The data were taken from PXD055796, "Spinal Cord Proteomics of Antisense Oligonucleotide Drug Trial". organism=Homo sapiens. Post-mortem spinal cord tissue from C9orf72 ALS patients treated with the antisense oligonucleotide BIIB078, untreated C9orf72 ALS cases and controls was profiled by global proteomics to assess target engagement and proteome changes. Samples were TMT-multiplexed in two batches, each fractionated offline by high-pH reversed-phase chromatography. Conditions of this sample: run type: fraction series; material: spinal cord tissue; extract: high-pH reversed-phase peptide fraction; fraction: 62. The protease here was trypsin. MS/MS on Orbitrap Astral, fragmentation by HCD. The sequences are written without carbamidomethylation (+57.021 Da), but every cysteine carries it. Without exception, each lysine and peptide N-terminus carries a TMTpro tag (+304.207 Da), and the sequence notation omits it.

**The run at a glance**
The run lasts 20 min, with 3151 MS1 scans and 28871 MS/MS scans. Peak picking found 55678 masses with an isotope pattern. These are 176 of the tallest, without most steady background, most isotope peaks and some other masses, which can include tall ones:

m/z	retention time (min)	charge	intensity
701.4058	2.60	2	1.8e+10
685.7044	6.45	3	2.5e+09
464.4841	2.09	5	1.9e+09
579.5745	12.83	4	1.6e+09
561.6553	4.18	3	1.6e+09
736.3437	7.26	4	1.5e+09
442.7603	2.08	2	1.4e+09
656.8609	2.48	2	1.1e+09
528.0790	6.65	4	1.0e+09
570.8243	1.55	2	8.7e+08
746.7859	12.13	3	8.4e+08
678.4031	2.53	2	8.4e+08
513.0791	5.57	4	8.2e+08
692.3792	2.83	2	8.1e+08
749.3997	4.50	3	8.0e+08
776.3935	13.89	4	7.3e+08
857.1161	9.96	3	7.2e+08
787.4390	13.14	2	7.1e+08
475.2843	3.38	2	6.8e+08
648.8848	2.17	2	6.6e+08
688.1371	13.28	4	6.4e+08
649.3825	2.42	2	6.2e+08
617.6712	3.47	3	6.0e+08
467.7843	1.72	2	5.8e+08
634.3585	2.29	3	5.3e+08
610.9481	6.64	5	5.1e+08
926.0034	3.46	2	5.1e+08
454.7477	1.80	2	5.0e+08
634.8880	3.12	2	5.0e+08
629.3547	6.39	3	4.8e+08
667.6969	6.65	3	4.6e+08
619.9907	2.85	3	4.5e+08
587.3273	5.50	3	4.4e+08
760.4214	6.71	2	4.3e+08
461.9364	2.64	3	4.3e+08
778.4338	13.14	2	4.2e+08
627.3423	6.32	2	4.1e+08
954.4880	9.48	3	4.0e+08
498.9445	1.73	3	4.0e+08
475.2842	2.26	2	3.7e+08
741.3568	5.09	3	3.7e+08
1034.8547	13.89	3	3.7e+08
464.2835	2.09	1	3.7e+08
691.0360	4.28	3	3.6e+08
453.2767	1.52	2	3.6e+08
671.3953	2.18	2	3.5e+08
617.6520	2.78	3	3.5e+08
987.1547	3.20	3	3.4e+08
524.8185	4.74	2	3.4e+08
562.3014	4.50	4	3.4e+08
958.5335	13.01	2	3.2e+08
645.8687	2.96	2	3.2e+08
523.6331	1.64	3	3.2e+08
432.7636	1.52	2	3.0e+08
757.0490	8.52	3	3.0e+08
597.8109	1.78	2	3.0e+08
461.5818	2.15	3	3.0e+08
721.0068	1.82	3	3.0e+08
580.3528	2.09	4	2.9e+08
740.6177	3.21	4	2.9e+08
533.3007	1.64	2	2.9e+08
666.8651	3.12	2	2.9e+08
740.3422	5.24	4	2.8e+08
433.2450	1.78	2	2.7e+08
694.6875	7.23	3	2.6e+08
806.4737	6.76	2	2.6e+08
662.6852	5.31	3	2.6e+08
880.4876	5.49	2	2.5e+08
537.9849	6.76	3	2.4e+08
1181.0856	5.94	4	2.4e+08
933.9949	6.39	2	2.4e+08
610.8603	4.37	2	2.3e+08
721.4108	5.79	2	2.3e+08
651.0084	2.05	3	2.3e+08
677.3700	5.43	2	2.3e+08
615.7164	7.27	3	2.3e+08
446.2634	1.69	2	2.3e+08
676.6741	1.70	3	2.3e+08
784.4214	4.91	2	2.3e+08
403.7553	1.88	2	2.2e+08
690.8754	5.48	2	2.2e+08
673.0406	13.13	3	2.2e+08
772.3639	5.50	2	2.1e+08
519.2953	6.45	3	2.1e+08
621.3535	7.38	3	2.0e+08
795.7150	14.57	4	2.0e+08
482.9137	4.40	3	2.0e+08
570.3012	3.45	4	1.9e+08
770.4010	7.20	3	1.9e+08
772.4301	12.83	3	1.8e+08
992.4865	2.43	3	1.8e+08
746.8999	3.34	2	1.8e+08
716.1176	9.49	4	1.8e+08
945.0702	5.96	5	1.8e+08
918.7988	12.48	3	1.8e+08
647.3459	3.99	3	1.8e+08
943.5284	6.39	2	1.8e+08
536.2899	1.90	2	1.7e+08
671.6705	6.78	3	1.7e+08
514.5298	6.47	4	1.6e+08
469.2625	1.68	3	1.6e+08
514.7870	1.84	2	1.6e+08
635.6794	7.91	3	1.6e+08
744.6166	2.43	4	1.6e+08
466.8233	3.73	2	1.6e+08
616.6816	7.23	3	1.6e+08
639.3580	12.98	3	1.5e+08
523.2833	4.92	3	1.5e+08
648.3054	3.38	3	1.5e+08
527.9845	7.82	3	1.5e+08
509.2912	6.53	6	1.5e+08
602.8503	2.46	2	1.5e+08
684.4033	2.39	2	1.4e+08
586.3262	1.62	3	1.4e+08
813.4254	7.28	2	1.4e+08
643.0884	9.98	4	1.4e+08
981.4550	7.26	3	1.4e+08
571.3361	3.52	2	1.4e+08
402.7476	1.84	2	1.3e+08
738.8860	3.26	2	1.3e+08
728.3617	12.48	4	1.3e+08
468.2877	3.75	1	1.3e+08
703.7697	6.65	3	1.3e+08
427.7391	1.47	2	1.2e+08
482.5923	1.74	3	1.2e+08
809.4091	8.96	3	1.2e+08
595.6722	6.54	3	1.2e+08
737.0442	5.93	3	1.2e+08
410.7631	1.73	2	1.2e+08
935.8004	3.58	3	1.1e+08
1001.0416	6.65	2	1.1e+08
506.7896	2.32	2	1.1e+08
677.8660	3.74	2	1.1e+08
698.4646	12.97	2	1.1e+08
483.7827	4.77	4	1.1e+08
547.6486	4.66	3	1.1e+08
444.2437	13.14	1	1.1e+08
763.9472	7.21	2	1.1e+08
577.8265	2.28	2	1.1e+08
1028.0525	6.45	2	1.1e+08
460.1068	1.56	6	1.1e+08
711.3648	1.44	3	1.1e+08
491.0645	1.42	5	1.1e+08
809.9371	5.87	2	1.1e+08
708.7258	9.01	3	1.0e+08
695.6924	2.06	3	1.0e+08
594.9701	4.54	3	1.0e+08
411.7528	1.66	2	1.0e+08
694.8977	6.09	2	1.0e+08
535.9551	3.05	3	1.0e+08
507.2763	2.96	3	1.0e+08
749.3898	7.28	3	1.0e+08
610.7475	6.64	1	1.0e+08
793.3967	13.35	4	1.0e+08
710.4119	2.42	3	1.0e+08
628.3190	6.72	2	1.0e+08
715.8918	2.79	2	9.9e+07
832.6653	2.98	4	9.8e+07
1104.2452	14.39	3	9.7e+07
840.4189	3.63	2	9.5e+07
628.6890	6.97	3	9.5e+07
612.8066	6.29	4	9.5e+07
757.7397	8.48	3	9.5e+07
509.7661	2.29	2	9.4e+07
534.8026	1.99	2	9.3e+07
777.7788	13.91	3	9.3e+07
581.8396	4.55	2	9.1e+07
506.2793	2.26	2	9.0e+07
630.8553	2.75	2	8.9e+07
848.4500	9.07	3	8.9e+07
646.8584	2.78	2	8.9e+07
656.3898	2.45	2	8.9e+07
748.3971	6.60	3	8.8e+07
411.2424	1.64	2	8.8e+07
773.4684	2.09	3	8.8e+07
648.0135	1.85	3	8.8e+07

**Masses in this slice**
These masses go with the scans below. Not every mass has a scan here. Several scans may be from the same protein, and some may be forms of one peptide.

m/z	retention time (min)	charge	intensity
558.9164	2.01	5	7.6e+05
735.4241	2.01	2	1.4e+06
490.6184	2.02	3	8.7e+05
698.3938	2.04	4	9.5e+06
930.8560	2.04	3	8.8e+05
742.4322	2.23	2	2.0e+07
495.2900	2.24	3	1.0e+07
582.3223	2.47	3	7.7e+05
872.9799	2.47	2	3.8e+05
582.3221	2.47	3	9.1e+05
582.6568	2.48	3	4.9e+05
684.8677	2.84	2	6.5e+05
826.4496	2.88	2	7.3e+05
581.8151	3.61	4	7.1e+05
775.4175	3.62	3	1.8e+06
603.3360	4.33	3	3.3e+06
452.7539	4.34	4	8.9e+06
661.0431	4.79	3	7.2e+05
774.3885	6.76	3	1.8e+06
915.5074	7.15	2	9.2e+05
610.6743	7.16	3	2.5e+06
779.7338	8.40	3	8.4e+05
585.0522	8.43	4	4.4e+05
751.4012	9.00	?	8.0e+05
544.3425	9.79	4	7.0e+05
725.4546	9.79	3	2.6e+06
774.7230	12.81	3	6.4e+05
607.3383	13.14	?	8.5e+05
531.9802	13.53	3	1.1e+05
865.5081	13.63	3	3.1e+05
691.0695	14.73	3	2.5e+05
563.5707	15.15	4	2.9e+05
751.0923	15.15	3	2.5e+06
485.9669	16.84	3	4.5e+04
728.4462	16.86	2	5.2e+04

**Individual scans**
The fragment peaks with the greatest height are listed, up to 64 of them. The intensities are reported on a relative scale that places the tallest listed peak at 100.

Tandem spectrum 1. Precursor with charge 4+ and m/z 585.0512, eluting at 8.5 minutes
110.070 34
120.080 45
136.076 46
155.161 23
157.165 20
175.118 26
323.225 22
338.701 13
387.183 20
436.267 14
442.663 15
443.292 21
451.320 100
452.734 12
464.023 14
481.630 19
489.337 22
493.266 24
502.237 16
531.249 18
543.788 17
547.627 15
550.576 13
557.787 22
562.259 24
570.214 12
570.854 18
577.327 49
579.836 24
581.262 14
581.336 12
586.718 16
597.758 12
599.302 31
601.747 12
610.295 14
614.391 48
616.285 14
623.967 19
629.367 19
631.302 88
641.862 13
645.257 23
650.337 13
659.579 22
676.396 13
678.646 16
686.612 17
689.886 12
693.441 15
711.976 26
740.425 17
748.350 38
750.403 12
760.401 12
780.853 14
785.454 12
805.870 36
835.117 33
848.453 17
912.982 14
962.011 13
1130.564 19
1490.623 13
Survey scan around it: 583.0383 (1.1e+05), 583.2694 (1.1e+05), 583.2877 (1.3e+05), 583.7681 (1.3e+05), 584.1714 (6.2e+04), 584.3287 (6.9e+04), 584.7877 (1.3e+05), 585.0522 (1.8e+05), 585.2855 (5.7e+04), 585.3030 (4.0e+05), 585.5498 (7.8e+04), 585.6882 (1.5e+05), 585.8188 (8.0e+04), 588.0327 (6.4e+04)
Fragment matches:
451.320	y1
614.391	y2
493.266	b6++
557.787	b7++
631.302	b8++
748.350	b10++
805.870	b11++
110.070	H immonium
120.080	F immonium
136.076	Y immonium
Proposed sequence: DLISHDEM[Oxidation]FSDIYK
Confidence in the match: 98%

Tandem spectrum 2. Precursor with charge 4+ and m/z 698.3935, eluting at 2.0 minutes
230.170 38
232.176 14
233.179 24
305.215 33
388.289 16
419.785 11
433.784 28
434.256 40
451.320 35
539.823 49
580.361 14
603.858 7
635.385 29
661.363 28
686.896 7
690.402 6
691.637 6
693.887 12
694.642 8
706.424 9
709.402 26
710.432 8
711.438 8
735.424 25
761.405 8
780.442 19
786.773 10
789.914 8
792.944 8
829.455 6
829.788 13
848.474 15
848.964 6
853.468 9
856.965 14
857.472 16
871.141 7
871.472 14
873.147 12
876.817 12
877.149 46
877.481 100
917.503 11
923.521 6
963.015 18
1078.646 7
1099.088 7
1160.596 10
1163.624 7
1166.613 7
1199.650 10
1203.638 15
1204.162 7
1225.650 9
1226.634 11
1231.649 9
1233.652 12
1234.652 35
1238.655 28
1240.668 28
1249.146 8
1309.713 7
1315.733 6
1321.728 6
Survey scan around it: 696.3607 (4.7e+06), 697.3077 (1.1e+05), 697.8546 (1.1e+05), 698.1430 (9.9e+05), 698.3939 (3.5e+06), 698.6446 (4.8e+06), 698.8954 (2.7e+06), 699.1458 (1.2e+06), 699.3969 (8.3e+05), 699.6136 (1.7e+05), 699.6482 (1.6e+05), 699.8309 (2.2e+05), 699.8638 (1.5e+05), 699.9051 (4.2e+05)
Fragment matches:
451.320	y1
580.361	y2
709.402	y3
780.442	y4
635.385	y6++
735.424	y8++
792.944	y9++
856.965	y10++
963.015	y12++
434.256	b1
433.784	b2++
1078.646	b4
539.823	b4++
603.858	b5++
1321.728	b6
661.363	b6++
761.405	b8++
789.914	b9++
693.887	precursor-H2O++++
305.215	whole tag
857.472	y10++ isotope
Proposed sequence: EKPDQDAEGKAEEK
Confidence in the match: 99%

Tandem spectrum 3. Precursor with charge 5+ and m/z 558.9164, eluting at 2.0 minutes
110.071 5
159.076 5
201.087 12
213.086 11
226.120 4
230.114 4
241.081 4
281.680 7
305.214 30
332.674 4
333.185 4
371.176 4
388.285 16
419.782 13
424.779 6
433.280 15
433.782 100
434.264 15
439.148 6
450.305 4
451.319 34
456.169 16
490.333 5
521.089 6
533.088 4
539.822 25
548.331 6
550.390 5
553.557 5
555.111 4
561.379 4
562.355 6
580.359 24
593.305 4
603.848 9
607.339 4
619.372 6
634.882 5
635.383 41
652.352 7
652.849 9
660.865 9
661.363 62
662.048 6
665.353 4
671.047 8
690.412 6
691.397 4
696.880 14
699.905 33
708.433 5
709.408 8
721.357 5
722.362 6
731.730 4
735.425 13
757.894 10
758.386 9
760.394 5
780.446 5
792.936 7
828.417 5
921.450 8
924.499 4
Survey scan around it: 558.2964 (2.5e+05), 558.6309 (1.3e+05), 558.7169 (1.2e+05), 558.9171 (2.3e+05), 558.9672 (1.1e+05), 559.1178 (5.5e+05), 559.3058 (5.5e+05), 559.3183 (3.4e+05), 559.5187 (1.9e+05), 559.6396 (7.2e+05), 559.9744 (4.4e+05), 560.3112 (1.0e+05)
Same neutral mass as scan 2, at another charge and at about the same time. Shared peaks include scan 2's b6++, y1, y2, y3, y4, y6++, y8++ and y9++.
Fragment matches:
451.319	y1
580.359	y2
709.408	y3
780.446	y4
635.383	y6++
699.905	y7++
735.425	y8++
792.936	y9++
433.782	b2++
539.822	b4++
603.848	b5++
661.363	b6++
696.880	b7++
671.047	b10+++
562.355	y2-H2O
281.680	y2-H2O++
691.397	y3-H2O
424.779	b2-H2O++
652.352	b6-H2O++
652.849	b6-NH3++
201.087	int. AE
213.086	int. PD
456.169	int. PDQD
490.333	int. GK
619.372	int. EGK
690.412	int. AEGK
305.214	whole tag
Proposed sequence: EKPDQDAEGKAEEK
Confidence in the match: 99%

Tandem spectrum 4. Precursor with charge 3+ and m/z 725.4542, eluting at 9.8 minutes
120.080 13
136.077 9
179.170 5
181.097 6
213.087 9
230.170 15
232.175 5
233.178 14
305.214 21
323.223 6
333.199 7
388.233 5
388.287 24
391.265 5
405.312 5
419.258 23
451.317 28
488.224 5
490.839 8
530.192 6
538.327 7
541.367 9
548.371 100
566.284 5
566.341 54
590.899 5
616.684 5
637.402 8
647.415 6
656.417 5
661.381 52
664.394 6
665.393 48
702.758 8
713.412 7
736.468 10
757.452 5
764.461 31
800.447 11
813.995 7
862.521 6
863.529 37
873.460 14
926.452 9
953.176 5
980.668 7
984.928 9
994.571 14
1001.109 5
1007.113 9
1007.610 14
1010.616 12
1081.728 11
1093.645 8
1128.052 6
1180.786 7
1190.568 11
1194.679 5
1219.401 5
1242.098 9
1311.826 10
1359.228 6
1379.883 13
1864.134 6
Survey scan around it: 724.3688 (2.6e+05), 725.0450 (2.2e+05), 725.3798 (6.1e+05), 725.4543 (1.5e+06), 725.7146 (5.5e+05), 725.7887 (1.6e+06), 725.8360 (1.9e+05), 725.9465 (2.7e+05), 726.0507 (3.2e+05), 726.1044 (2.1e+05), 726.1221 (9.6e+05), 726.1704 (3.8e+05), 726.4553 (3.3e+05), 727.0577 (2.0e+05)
Fragment matches:
451.317	y1
548.371	y2
980.668	y3
490.839	y3++
1081.728	y4
541.367	y4++
1180.786	y5
590.899	y5++
1311.826	y6
656.417	y6++
419.258	b1
665.393	b3
764.461	b4
863.529	b5
994.571	b6
1093.645	b7
1194.679	b8
813.995	b9++
862.521	b10++
647.415	y6-H2O++
391.265	a1
538.327	a2
637.402	a3
736.468	a4
120.080	F immonium
305.214	whole tag
Proposed sequence: NFVVVMVTKPK
Confidence in the match: 99%

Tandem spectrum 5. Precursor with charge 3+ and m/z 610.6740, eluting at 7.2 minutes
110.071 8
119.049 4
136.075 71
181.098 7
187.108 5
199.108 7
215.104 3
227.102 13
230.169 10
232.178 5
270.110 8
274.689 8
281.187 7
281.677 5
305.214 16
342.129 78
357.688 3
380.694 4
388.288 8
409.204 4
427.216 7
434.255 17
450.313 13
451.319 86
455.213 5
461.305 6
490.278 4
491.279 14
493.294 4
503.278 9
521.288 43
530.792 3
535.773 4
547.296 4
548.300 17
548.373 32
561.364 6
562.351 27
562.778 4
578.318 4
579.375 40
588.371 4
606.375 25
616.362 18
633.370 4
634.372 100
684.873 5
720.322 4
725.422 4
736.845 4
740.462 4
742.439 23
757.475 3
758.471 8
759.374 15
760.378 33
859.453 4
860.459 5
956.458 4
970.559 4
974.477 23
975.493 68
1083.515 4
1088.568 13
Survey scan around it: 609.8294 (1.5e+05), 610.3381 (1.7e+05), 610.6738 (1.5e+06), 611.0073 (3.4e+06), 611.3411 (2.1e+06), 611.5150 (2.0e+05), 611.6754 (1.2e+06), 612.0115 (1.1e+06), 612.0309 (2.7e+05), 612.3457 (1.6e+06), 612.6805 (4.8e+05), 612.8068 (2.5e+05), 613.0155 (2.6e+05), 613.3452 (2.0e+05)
Fragment matches:
451.319	y1
579.375	y2
742.439	y3
970.559	y5
434.255	b1
521.288	b2
634.372	b3
860.459	b5
975.493	b6
1088.568	b7
561.364	y2-H2O
562.351	y2-NH3
281.677	y2-NH3++
725.422	y3-NH3
503.278	b2-H2O
616.362	b3-H2O
493.294	a2
606.375	a3
199.108	int. PE-CO
227.102	int. PE
342.129	int. PED
427.216	int. SIPE
455.213	int. IPED
136.075	Y immonium
305.214	whole tag
Proposed sequence: ESIPEDLYQK
Confidence in the match: 99%

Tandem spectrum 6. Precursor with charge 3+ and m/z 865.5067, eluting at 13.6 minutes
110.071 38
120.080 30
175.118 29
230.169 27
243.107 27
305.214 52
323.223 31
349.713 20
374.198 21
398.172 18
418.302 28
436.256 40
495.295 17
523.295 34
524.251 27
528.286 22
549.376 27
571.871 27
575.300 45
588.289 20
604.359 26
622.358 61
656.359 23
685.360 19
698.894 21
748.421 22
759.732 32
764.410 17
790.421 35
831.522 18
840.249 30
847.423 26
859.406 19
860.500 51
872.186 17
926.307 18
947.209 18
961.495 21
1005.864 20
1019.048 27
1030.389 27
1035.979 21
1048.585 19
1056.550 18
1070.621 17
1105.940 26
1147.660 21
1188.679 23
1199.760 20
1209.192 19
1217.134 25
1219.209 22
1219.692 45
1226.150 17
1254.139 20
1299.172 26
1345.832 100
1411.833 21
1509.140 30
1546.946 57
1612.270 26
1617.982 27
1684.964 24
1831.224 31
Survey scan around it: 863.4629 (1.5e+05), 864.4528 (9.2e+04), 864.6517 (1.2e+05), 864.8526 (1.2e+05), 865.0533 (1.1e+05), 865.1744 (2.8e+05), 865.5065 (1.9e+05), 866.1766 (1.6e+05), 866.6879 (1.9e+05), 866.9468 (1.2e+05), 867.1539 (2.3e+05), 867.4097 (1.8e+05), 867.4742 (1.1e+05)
Fragment matches:
1345.832	y9
436.256	b1
523.295	b2
622.358	b3
1048.585	b7
847.423	b5-NH3
495.295	a2
120.080	F immonium
305.214	whole tag
Proposed sequence: MSVQNLATVFGPNILRPK isolated at M+1
Confidence in the match: 30%

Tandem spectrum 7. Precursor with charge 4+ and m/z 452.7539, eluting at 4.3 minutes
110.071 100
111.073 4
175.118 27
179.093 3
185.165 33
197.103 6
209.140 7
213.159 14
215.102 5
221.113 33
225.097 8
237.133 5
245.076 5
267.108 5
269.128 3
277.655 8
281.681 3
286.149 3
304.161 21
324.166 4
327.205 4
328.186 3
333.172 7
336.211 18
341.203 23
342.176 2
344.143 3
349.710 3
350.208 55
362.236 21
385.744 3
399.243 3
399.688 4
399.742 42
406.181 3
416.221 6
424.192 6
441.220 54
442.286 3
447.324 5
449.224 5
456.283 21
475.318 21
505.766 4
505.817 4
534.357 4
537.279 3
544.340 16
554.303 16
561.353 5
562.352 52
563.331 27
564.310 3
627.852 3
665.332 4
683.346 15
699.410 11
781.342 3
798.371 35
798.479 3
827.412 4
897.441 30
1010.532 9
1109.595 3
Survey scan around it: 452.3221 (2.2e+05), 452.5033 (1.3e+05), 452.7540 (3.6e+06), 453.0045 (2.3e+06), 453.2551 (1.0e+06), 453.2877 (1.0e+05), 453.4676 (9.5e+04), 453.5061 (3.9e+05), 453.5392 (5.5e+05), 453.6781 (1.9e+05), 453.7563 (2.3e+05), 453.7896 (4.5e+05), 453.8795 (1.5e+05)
Fragment matches:
175.118	y1
304.161	y2
441.220	y3
221.113	y3++
554.303	y4
277.655	y4++
683.346	y5
342.176	y5++
798.371	y6
399.688	y6++
897.441	y7
449.224	y7++
1010.532	y8
505.766	y8++
1109.595	y9
416.221	y10+++
362.236	b1
475.318	b2
562.352	b3
699.410	b4
350.208	b4++
798.479	b5
399.742	b5++
456.283	b6++
505.817	b7++
563.331	b8++
627.852	b9++
286.149	y2-H2O
424.192	y3-NH3
537.279	y4-NH3
665.332	y5-H2O
333.172	y5-H2O++
781.342	y6-NH3
544.340	b3-H2O
341.203	b4-H2O++
447.324	a2
534.357	a3
185.165	int. VI-CO
197.103	int. SH-CO
209.140	int. HV-CO
213.159	int. VI
215.102	int. VD
225.097	int. SH
237.133	int. HV
245.076	int. DE
267.108	int. HE
324.166	int. SHV
328.186	int. IVD
344.143	int. VDE
110.071	H immonium
111.073	H immonium isotope
Proposed sequence: GISHVIVDEIHER
Confidence in the match: 99%

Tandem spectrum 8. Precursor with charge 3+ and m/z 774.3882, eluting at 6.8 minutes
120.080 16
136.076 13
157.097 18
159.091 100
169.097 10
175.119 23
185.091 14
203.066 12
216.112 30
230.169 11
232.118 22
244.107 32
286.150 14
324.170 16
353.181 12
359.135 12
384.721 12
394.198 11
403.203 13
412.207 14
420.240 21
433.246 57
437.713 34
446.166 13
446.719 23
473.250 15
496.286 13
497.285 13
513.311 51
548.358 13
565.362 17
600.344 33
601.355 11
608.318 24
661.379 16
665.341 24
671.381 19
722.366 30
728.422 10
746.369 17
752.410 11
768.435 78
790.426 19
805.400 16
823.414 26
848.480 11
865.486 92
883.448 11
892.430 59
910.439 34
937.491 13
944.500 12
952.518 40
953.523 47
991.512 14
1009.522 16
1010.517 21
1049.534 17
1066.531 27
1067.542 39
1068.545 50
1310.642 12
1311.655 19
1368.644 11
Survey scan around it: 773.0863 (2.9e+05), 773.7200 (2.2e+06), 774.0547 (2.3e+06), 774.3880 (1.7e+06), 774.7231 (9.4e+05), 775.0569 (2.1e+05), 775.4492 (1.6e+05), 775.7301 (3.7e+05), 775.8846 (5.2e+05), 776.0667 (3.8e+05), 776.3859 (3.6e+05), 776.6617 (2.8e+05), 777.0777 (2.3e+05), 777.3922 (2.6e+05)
Fragment matches:
175.119	y1
513.311	y4
600.344	y5
671.381	y6
768.435	y7
384.721	y7++
865.486	y8
433.246	y8++
952.518	y9
1067.542	y10
1310.642	y12
420.240	b1
608.318	b3
665.341	b4
722.366	b5
823.414	b6
910.439	b7
1066.531	b9
286.150	y2-NH3
496.286	y4-NH3
1049.534	y10-H2O
805.400	b6-H2O
892.430	b7-H2O
157.097	int. VG
169.097	int. PA
185.091	int. SP
203.066	int. DS
216.112	int. GW-CO
244.107	int. GW
353.181	int. SPPA
359.135	int. GWD
446.166	int. GWDS
159.091	W immonium
953.523	y9 isotope
1068.545	y10 isotope
1311.655	y12 isotope
Proposed sequence: N[Deamidated]STGGTSVGWDSPPASPLQR isolated at M+2
Confidence in the match: 90%

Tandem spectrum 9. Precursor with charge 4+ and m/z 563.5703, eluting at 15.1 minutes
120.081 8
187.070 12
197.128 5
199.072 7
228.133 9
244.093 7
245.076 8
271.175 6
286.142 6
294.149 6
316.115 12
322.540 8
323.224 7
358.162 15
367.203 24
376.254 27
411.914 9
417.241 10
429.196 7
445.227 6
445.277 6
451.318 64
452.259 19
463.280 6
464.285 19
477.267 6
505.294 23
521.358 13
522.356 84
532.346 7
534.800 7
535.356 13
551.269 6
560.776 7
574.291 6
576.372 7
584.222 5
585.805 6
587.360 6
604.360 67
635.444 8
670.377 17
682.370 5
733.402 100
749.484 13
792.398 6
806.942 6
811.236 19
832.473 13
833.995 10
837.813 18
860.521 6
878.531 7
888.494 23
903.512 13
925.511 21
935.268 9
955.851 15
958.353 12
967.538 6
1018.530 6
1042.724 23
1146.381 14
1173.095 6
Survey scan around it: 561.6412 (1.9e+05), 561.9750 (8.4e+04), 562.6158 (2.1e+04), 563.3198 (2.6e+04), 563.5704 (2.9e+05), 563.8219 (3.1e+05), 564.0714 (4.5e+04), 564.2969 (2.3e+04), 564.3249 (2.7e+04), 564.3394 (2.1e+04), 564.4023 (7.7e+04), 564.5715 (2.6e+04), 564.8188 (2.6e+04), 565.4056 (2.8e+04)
Fragment matches:
451.318	y1
522.356	y2
635.444	y3
749.484	y4
878.531	y5
376.254	b1
505.294	b2
604.360	b3
733.402	b4
832.473	b5
903.512	b6
1018.530	b7
860.521	y5-H2O
576.372	a3
187.070	int. AD
228.133	int. NL
244.093	int. EN
245.076	int. DE
286.142	int. VAD
316.115	int. ADE
358.162	int. EVE
429.196	int. ADEL
Proposed sequence: AEVEVADELLENLAK
Confidence in the match: 99%

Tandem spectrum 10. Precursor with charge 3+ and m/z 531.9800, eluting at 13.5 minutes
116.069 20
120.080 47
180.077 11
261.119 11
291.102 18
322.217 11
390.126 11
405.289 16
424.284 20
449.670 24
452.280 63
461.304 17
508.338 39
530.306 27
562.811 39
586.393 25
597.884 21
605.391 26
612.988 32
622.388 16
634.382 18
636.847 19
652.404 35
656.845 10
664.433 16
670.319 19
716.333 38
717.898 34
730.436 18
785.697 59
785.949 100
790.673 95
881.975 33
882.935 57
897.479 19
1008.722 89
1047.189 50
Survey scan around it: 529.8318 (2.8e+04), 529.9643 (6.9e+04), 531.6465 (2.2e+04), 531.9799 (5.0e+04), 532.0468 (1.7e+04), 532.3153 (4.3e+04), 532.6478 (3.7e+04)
Fragment matches:
508.338	y2
664.433	y4
452.280	b1
652.404	b3
634.382	b3-H2O
424.284	a1
120.080	F immonium
Proposed sequence: FLSFMGVGK
Confidence in the match: 60%

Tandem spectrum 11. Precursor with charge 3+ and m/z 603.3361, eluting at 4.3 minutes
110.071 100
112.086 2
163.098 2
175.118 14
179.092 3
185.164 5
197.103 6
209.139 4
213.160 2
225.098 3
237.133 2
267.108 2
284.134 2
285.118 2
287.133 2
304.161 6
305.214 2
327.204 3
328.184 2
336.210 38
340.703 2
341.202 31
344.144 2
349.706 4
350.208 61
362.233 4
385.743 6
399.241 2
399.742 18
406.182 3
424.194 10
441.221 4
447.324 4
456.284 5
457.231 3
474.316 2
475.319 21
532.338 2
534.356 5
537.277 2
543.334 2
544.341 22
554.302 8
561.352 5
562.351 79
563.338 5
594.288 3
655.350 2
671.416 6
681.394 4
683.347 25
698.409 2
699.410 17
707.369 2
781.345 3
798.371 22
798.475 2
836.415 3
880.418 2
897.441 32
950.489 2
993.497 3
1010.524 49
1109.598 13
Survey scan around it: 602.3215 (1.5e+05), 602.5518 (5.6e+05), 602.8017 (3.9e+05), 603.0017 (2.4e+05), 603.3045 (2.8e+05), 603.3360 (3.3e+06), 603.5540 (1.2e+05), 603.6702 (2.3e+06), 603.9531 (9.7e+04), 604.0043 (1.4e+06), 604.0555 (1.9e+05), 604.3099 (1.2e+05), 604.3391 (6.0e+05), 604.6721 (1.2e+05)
The same neutral mass as scan 7, at another charge and at about the same time. The peaks in common include scan 7's y2, y3, y4, y5, y6, y7, y8 and y9.
Fragment matches:
175.118	y1
304.161	y2
441.221	y3
554.302	y4
683.347	y5
798.371	y6
897.441	y7
1010.524	y8
1109.598	y9
362.233	b1
475.319	b2
562.351	b3
699.410	b4
350.208	b4++
798.475	b5
399.742	b5++
456.284	b6++
563.338	b8++
287.133	y2-NH3
424.194	y3-NH3
537.277	y4-NH3
781.345	y6-NH3
880.418	y7-NH3
993.497	y8-NH3
544.341	b3-H2O
681.394	b4-H2O
341.202	b4-H2O++
447.324	a2
534.356	a3
671.416	a4
185.164	int. VI-CO
197.103	int. SH-CO
209.139	int. HV-CO
213.160	int. VI
225.098	int. SH
237.133	int. HV
267.108	int. HE
328.184	int. IVD
344.144	int. VDE
457.231	int. IVDE
110.071	H immonium
112.086	R-NH3 immonium
305.214	whole tag
Proposed sequence: GISHVIVDEIHER
Confidence in the match: 99%

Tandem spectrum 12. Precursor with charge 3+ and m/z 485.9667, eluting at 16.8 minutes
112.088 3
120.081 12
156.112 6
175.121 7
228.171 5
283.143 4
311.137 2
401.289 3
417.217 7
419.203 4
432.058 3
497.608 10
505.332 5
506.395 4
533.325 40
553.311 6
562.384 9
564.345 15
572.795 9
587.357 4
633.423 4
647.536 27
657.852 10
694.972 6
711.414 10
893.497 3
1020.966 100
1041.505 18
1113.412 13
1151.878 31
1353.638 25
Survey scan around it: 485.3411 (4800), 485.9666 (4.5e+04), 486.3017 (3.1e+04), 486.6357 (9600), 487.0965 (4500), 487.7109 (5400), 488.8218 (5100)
Fragment matches:
175.121	y1
401.289	y3
564.345	y4
711.414	y5
533.325	b2
505.332	a2
112.088	R-NH3 immonium
120.081	F immonium
Proposed sequence: LDIVFYLLR
Confidence in the match: 99%

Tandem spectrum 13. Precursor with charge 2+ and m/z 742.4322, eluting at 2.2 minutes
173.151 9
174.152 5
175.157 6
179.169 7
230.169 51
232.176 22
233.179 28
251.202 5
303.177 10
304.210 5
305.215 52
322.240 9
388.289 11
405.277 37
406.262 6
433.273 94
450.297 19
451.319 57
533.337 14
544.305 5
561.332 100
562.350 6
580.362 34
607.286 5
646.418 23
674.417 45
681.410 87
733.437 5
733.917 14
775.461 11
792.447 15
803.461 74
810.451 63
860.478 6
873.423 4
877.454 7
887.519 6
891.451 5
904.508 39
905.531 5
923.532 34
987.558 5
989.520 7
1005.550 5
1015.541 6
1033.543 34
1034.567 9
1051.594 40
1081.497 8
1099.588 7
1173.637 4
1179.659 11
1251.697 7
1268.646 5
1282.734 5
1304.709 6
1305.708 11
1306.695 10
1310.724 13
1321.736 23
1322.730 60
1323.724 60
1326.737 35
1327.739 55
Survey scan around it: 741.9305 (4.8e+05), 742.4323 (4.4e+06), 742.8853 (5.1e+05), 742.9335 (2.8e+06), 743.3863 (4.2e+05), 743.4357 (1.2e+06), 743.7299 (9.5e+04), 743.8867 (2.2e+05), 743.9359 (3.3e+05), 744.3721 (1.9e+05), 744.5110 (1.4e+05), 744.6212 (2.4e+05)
Fragment matches:
451.319	y1
580.362	y2
681.410	y3
810.451	y4
923.532	y5
1051.594	y6
433.273	b1
561.332	b2
674.417	b3
803.461	b4
904.508	b5
1033.543	b6
562.350	y2-H2O
792.447	y4-H2O
905.531	y5-H2O
1034.567	y6-NH3
544.305	b2-NH3
1015.541	b6-H2O
405.277	a1
533.337	a2
646.418	a3
775.461	a4
1005.550	a6
733.917	precursor-NH3++
305.215	whole tag
Proposed sequence: QQLETEK
Confidence in the match: 99%

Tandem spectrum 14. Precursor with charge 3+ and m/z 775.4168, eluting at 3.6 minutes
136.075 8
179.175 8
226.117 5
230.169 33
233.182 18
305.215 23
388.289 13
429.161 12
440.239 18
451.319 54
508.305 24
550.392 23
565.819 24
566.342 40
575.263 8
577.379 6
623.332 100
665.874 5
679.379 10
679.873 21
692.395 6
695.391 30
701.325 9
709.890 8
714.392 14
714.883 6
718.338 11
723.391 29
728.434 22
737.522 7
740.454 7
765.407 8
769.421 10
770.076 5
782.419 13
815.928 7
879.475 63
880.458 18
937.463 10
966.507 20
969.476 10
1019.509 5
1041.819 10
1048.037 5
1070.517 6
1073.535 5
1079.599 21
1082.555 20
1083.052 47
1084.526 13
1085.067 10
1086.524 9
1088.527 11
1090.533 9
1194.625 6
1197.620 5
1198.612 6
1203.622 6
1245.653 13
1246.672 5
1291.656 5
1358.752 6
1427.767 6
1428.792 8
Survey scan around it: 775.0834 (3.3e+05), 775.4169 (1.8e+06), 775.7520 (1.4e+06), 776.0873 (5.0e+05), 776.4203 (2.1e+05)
Fragment matches:
451.319	y1
566.342	y2
695.391	y3
782.419	y4
879.475	y5
440.239	y5++
966.507	y6
1079.599	y7
1194.625	y8
737.522	b1
508.305	b3++
565.819	b4++
1245.653	b5
623.332	b5++
1358.752	b6
679.873	b6++
723.391	b7++
937.463	b11++
765.407	y4-NH3
1291.656	y9-H2O
1427.767	b7-H2O
714.392	b7-H2O++
714.883	b7-NH3++
769.421	precursor-H2O+++
429.161	int. PSED
136.075	Y immonium
305.215	whole tag
Proposed sequence: KYDDDISPSEDK
Confidence in the match: 99%

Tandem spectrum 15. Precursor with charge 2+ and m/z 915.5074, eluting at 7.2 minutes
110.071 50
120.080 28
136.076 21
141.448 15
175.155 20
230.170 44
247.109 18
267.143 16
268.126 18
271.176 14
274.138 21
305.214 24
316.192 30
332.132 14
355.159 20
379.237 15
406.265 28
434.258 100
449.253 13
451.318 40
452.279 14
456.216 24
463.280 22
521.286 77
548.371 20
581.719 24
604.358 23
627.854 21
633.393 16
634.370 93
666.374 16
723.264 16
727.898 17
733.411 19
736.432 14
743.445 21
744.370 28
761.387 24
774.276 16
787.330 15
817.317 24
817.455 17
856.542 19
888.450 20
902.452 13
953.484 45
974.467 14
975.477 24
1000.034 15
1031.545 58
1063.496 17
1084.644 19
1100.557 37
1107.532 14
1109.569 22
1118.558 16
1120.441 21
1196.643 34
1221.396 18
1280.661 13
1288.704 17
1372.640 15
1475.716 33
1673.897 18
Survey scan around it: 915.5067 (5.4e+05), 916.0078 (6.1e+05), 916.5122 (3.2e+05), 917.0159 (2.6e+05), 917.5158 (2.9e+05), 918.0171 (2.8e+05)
The same neutral mass as scan 5, at another charge and at about the same time. The peaks in common include that scan's b1, b2, b3 and y1.
Fragment matches:
451.318	y1
1196.643	y7
434.258	b1
521.286	b2
634.370	b3
136.076	Y immonium
305.214	whole tag
Proposed sequence: ESIPEDLYQK
Confidence in the match: 95%

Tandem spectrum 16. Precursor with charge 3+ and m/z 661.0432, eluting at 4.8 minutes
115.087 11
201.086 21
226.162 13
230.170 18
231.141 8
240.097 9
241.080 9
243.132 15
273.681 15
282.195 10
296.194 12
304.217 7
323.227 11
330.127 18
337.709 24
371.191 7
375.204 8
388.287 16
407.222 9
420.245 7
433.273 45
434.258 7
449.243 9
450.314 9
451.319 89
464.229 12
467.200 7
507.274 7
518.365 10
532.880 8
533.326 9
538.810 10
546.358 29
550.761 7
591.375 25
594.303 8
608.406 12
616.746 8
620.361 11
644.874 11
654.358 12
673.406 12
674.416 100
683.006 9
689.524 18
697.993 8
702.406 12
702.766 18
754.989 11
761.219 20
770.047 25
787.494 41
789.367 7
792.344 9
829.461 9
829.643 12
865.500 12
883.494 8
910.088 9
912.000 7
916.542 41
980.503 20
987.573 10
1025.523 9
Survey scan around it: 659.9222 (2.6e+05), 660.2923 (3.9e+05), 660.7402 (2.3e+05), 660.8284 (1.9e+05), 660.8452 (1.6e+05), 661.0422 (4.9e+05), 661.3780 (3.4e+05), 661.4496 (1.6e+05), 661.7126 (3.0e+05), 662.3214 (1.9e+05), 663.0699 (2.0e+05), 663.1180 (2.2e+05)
Fragment matches:
451.319	y1
226.162	y1++
608.406	y2
865.500	y4
654.358	y8++
433.273	b1
546.358	b2
674.416	b3
787.494	b4
916.542	b5
987.573	b6
591.375	y2-NH3
296.194	y2-NH3++
518.365	a2
201.086	int. EA
243.132	int. LE
330.127	int. EAE
371.191	int. QLE
Proposed sequence: QLQLEAEEQR[Deamidated]K
Confidence in the match: 90%

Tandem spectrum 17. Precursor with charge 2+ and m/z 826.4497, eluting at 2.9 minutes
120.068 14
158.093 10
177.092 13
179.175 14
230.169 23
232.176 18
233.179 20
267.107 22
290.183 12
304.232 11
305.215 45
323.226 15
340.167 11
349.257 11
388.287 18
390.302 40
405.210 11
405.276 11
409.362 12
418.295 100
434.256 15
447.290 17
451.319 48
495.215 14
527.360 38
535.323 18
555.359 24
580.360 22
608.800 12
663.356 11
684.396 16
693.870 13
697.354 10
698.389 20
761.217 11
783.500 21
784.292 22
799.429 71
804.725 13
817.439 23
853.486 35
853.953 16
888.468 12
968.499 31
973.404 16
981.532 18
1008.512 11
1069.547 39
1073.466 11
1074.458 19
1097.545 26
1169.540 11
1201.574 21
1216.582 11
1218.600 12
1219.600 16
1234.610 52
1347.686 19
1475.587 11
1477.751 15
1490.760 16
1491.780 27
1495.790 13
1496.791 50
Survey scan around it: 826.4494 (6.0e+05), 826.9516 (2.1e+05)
Fragment matches:
451.319	y1
580.360	y2
853.486	y4
968.499	y5
1097.545	y6
1234.610	y7
418.295	b1
555.359	b2
684.396	b3
799.429	b4
1201.574	b7
1216.582	y7-H2O
608.800	y7-H2O++
390.302	a1
527.360	a2
817.439	precursor-H2O++
267.107	int. HE
495.215	int. HEDL
305.215	whole tag
Proposed sequence: LHEDLCEK
Confidence in the match: 99%

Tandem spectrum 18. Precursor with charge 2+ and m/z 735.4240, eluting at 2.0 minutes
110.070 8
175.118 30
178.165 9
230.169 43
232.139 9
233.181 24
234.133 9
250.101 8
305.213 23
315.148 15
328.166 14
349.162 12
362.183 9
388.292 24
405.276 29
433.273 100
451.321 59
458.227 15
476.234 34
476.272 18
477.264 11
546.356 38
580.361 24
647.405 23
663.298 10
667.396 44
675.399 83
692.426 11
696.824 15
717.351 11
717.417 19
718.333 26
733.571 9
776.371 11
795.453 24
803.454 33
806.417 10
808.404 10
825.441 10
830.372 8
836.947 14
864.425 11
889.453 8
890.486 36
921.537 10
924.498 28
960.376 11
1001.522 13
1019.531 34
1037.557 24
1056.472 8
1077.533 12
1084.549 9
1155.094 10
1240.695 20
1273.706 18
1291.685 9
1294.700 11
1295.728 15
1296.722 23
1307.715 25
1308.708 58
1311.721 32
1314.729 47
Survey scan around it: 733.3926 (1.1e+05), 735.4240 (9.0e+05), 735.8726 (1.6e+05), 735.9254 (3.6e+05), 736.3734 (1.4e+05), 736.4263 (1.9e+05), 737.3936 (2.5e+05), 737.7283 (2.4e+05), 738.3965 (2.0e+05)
Fragment matches:
451.321	y1
580.361	y2
667.396	y3
795.453	y4
924.498	y5
433.273	b1
546.356	b2
675.399	b3
803.454	b4
890.486	b5
1019.531	b6
1001.522	b6-H2O
405.276	a1
647.405	a3
458.227	int. LEQS
305.213	whole tag
Proposed sequence: QLEQSEK
Confidence in the match: 99%

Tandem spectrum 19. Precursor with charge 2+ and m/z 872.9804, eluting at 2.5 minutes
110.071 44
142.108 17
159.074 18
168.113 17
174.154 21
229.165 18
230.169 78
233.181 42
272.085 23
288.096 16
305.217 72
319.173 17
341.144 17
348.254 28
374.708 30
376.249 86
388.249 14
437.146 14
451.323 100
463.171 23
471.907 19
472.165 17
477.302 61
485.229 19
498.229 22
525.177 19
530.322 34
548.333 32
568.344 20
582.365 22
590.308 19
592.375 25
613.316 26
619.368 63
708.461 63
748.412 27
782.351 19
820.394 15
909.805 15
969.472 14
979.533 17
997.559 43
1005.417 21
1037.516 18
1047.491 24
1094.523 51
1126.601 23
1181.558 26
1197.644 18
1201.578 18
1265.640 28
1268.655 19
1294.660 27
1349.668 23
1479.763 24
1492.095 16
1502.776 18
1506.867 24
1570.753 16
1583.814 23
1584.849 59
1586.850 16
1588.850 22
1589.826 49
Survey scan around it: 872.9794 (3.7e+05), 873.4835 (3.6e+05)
Fragment matches:
451.323	y1
708.461	y4
997.559	y7
1126.601	y8
1197.644	y9
1268.655	y10
376.249	b1
477.302	b2
548.333	b3
619.368	b4
748.412	b5
1037.516	b8
1094.523	b9
1181.558	b10
1294.660	b11
979.533	y7-H2O
590.308	y9-H2O++
530.322	b3-H2O
348.254	a1
305.217	whole tag
Proposed sequence: ATAAESSDGSIK
Confidence in the match: 99%

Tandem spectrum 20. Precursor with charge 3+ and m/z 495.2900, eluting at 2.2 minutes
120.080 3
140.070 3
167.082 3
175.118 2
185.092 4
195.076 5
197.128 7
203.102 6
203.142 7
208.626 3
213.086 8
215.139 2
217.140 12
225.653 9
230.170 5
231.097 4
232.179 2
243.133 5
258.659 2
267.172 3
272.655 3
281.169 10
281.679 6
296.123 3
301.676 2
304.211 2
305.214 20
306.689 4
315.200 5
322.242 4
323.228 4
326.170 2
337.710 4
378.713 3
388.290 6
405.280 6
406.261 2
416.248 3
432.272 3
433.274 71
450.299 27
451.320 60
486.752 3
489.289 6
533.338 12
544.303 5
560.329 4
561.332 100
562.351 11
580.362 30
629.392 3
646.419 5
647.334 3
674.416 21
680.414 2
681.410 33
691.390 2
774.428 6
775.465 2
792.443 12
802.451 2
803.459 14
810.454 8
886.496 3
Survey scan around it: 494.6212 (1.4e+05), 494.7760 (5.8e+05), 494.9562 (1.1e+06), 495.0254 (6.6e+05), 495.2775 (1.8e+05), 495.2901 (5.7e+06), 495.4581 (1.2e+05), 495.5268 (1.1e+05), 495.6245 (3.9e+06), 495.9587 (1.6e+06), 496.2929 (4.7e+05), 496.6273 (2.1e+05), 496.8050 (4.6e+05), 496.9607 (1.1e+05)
The same neutral mass as scan 13, in a different charge state and at about the same time. Shared peaks include scan 13's b1, b2, b3, b4, y1, y2, y3 and y4.
Fragment matches:
451.320	y1
580.362	y2
681.410	y3
810.454	y4
433.274	b1
561.332	b2
674.416	b3
803.459	b4
562.351	y2-H2O
281.679	y2-H2O++
792.443	y4-H2O
544.303	b2-NH3
886.496	b5-H2O
405.280	a1
533.338	a2
646.419	a3
775.465	a4
489.289	precursor-H2O+++
203.102	int. ET-CO
213.086	int. ET-H2O
215.139	int. LE-CO
231.097	int. ET
243.133	int. LE
305.214	whole tag
Proposed sequence: QQLETEK
Confidence in the match: 99%

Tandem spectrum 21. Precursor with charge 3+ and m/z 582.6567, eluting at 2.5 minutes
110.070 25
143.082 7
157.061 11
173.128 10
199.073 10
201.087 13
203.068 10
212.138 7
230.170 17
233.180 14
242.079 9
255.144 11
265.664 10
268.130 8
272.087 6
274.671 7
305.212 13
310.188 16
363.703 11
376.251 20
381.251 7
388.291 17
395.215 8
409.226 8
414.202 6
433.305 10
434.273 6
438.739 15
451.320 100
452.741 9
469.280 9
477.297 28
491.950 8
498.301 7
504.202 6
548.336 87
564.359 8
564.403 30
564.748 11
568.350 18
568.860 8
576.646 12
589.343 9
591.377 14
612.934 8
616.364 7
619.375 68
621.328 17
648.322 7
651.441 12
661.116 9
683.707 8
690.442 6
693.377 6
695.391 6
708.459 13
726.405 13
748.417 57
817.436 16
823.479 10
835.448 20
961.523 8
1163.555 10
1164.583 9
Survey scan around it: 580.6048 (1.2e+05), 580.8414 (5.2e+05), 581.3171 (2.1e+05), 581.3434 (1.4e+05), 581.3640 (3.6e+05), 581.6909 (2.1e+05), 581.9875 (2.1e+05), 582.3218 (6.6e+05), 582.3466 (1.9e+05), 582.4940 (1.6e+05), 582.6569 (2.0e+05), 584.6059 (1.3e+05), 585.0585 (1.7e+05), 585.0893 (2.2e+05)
Fragment matches:
451.320	y1
564.403	y2
651.441	y3
708.459	y4
823.479	y5
376.251	b1
477.297	b2
548.336	b3
619.375	b4
748.417	b5
835.448	b6
690.442	y4-H2O
817.436	b6-H2O
1163.555	b10-H2O
591.377	a4
576.646	precursor-NH3+++
143.082	int. AA
201.087	int. AE
203.068	int. SD
305.212	whole tag
Proposed sequence: ATAAESSDGSIK isolated at M+1
Confidence in the match: 99%

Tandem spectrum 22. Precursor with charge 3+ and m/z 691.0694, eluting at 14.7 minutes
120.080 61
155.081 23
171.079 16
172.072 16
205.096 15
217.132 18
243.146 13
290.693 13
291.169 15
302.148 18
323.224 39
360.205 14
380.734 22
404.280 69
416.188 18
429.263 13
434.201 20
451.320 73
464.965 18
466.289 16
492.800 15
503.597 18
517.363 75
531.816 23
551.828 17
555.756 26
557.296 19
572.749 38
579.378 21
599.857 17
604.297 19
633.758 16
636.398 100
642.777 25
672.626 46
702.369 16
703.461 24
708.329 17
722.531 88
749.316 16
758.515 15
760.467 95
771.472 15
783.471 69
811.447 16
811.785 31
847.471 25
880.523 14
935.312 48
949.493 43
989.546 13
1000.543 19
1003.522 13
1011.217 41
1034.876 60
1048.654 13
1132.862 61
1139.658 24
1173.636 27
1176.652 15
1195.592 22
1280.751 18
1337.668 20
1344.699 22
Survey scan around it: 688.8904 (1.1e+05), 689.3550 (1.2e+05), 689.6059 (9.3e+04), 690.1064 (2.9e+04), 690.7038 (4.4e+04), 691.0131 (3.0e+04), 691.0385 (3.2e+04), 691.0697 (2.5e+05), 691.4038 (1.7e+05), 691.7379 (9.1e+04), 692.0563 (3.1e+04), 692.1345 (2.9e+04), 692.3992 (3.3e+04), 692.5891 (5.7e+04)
Fragment matches:
451.320	y1
579.378	y2
636.398	y3
783.471	y4
404.280	b1
517.363	b2
760.467	b4
172.072	int. GGG
302.148	int. GPF
120.080	F immonium
Proposed sequence: VIWGPFGGGIFGQK
Confidence in the match: 99%

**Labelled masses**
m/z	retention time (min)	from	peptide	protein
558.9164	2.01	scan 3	EKPDQDAEGKAEEK	BASP1
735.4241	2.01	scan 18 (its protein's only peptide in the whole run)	QLEQSEK	RUFY3 (rests on one peptide)
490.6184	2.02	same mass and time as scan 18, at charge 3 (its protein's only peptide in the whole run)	QLEQSEK	RUFY3 (rests on one peptide)
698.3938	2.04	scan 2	EKPDQDAEGKAEEK	BASP1
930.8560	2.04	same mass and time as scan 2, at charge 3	EKPDQDAEGKAEEK	BASP1
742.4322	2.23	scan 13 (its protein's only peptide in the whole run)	QQLETEK	EZR (rests on one peptide)
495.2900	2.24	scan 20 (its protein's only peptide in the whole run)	QQLETEK	EZR (rests on one peptide)
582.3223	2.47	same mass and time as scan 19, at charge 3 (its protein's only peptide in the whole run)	ATAAESSDGSIK	KALRN (rests on one peptide)
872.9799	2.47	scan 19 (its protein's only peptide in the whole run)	ATAAESSDGSIK	KALRN (rests on one peptide)
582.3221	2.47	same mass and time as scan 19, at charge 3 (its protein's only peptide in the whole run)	ATAAESSDGSIK	KALRN (rests on one peptide)
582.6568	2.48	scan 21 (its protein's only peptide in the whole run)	ATAAESSDGSIK isolated at M+1	KALRN (rests on one peptide)
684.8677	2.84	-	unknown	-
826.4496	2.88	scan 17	LHEDLCEK	LRRC47
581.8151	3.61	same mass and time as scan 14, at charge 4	KYDDDISPSEDK	KLC1
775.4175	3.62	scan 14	KYDDDISPSEDK	KLC1
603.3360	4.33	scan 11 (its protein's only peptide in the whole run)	GISHVIVDEIHER	DHX9 (rests on one peptide)
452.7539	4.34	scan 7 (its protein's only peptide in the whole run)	GISHVIVDEIHER	DHX9 (rests on one peptide)
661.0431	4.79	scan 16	QLQLEAEEQR[Deamidated]K	LRRC47
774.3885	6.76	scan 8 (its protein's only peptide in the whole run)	N[Deamidated]STGGTSVGWDSPPASPLQR isolated at M+2	SNTA1 (rests on one peptide)
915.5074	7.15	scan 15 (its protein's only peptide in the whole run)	ESIPEDLYQK	HLCS (rests on one peptide)
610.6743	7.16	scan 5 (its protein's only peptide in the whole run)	ESIPEDLYQK	HLCS (rests on one peptide)
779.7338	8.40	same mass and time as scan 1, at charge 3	DLISHDEM[Oxidation]FSDIYK	TPT1
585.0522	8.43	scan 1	DLISHDEM[Oxidation]FSDIYK	TPT1
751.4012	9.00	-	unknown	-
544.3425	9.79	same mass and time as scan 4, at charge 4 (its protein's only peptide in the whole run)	NFVVVMVTKPK	RAD23B (rests on one peptide)
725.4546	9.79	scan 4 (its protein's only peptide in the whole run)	NFVVVMVTKPK	RAD23B (rests on one peptide)
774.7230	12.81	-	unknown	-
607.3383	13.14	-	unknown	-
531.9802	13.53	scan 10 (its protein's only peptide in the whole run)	FLSFMGVGK (uncertain)	APBB2, if the peptide is right (rests on one peptide)
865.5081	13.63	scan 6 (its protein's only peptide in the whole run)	MSVQNLATVFGPNILRPK isolated at M+1 (only a guess)	ARHGAP24, if the peptide is right (rests on one peptide)
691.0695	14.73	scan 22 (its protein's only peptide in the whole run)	VIWGPFGGGIFGQK	ARHGAP24 (rests on one peptide)
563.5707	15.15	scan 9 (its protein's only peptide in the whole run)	AEVEVADELLENLAK	GET4 (rests on one peptide)
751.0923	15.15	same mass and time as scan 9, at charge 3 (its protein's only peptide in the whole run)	AEVEVADELLENLAK	GET4 (rests on one peptide)
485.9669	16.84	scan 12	LDIVFYLLR	PSMD6
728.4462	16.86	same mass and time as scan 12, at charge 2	LDIVFYLLR	PSMD6

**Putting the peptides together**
- Scans 16 and 17: 2 peptides of Leucine-rich repeat-containing protein 47 (LRRC47, Q8N1G4). These scans cover residues 362-369 and 415-425 of its 583 residues.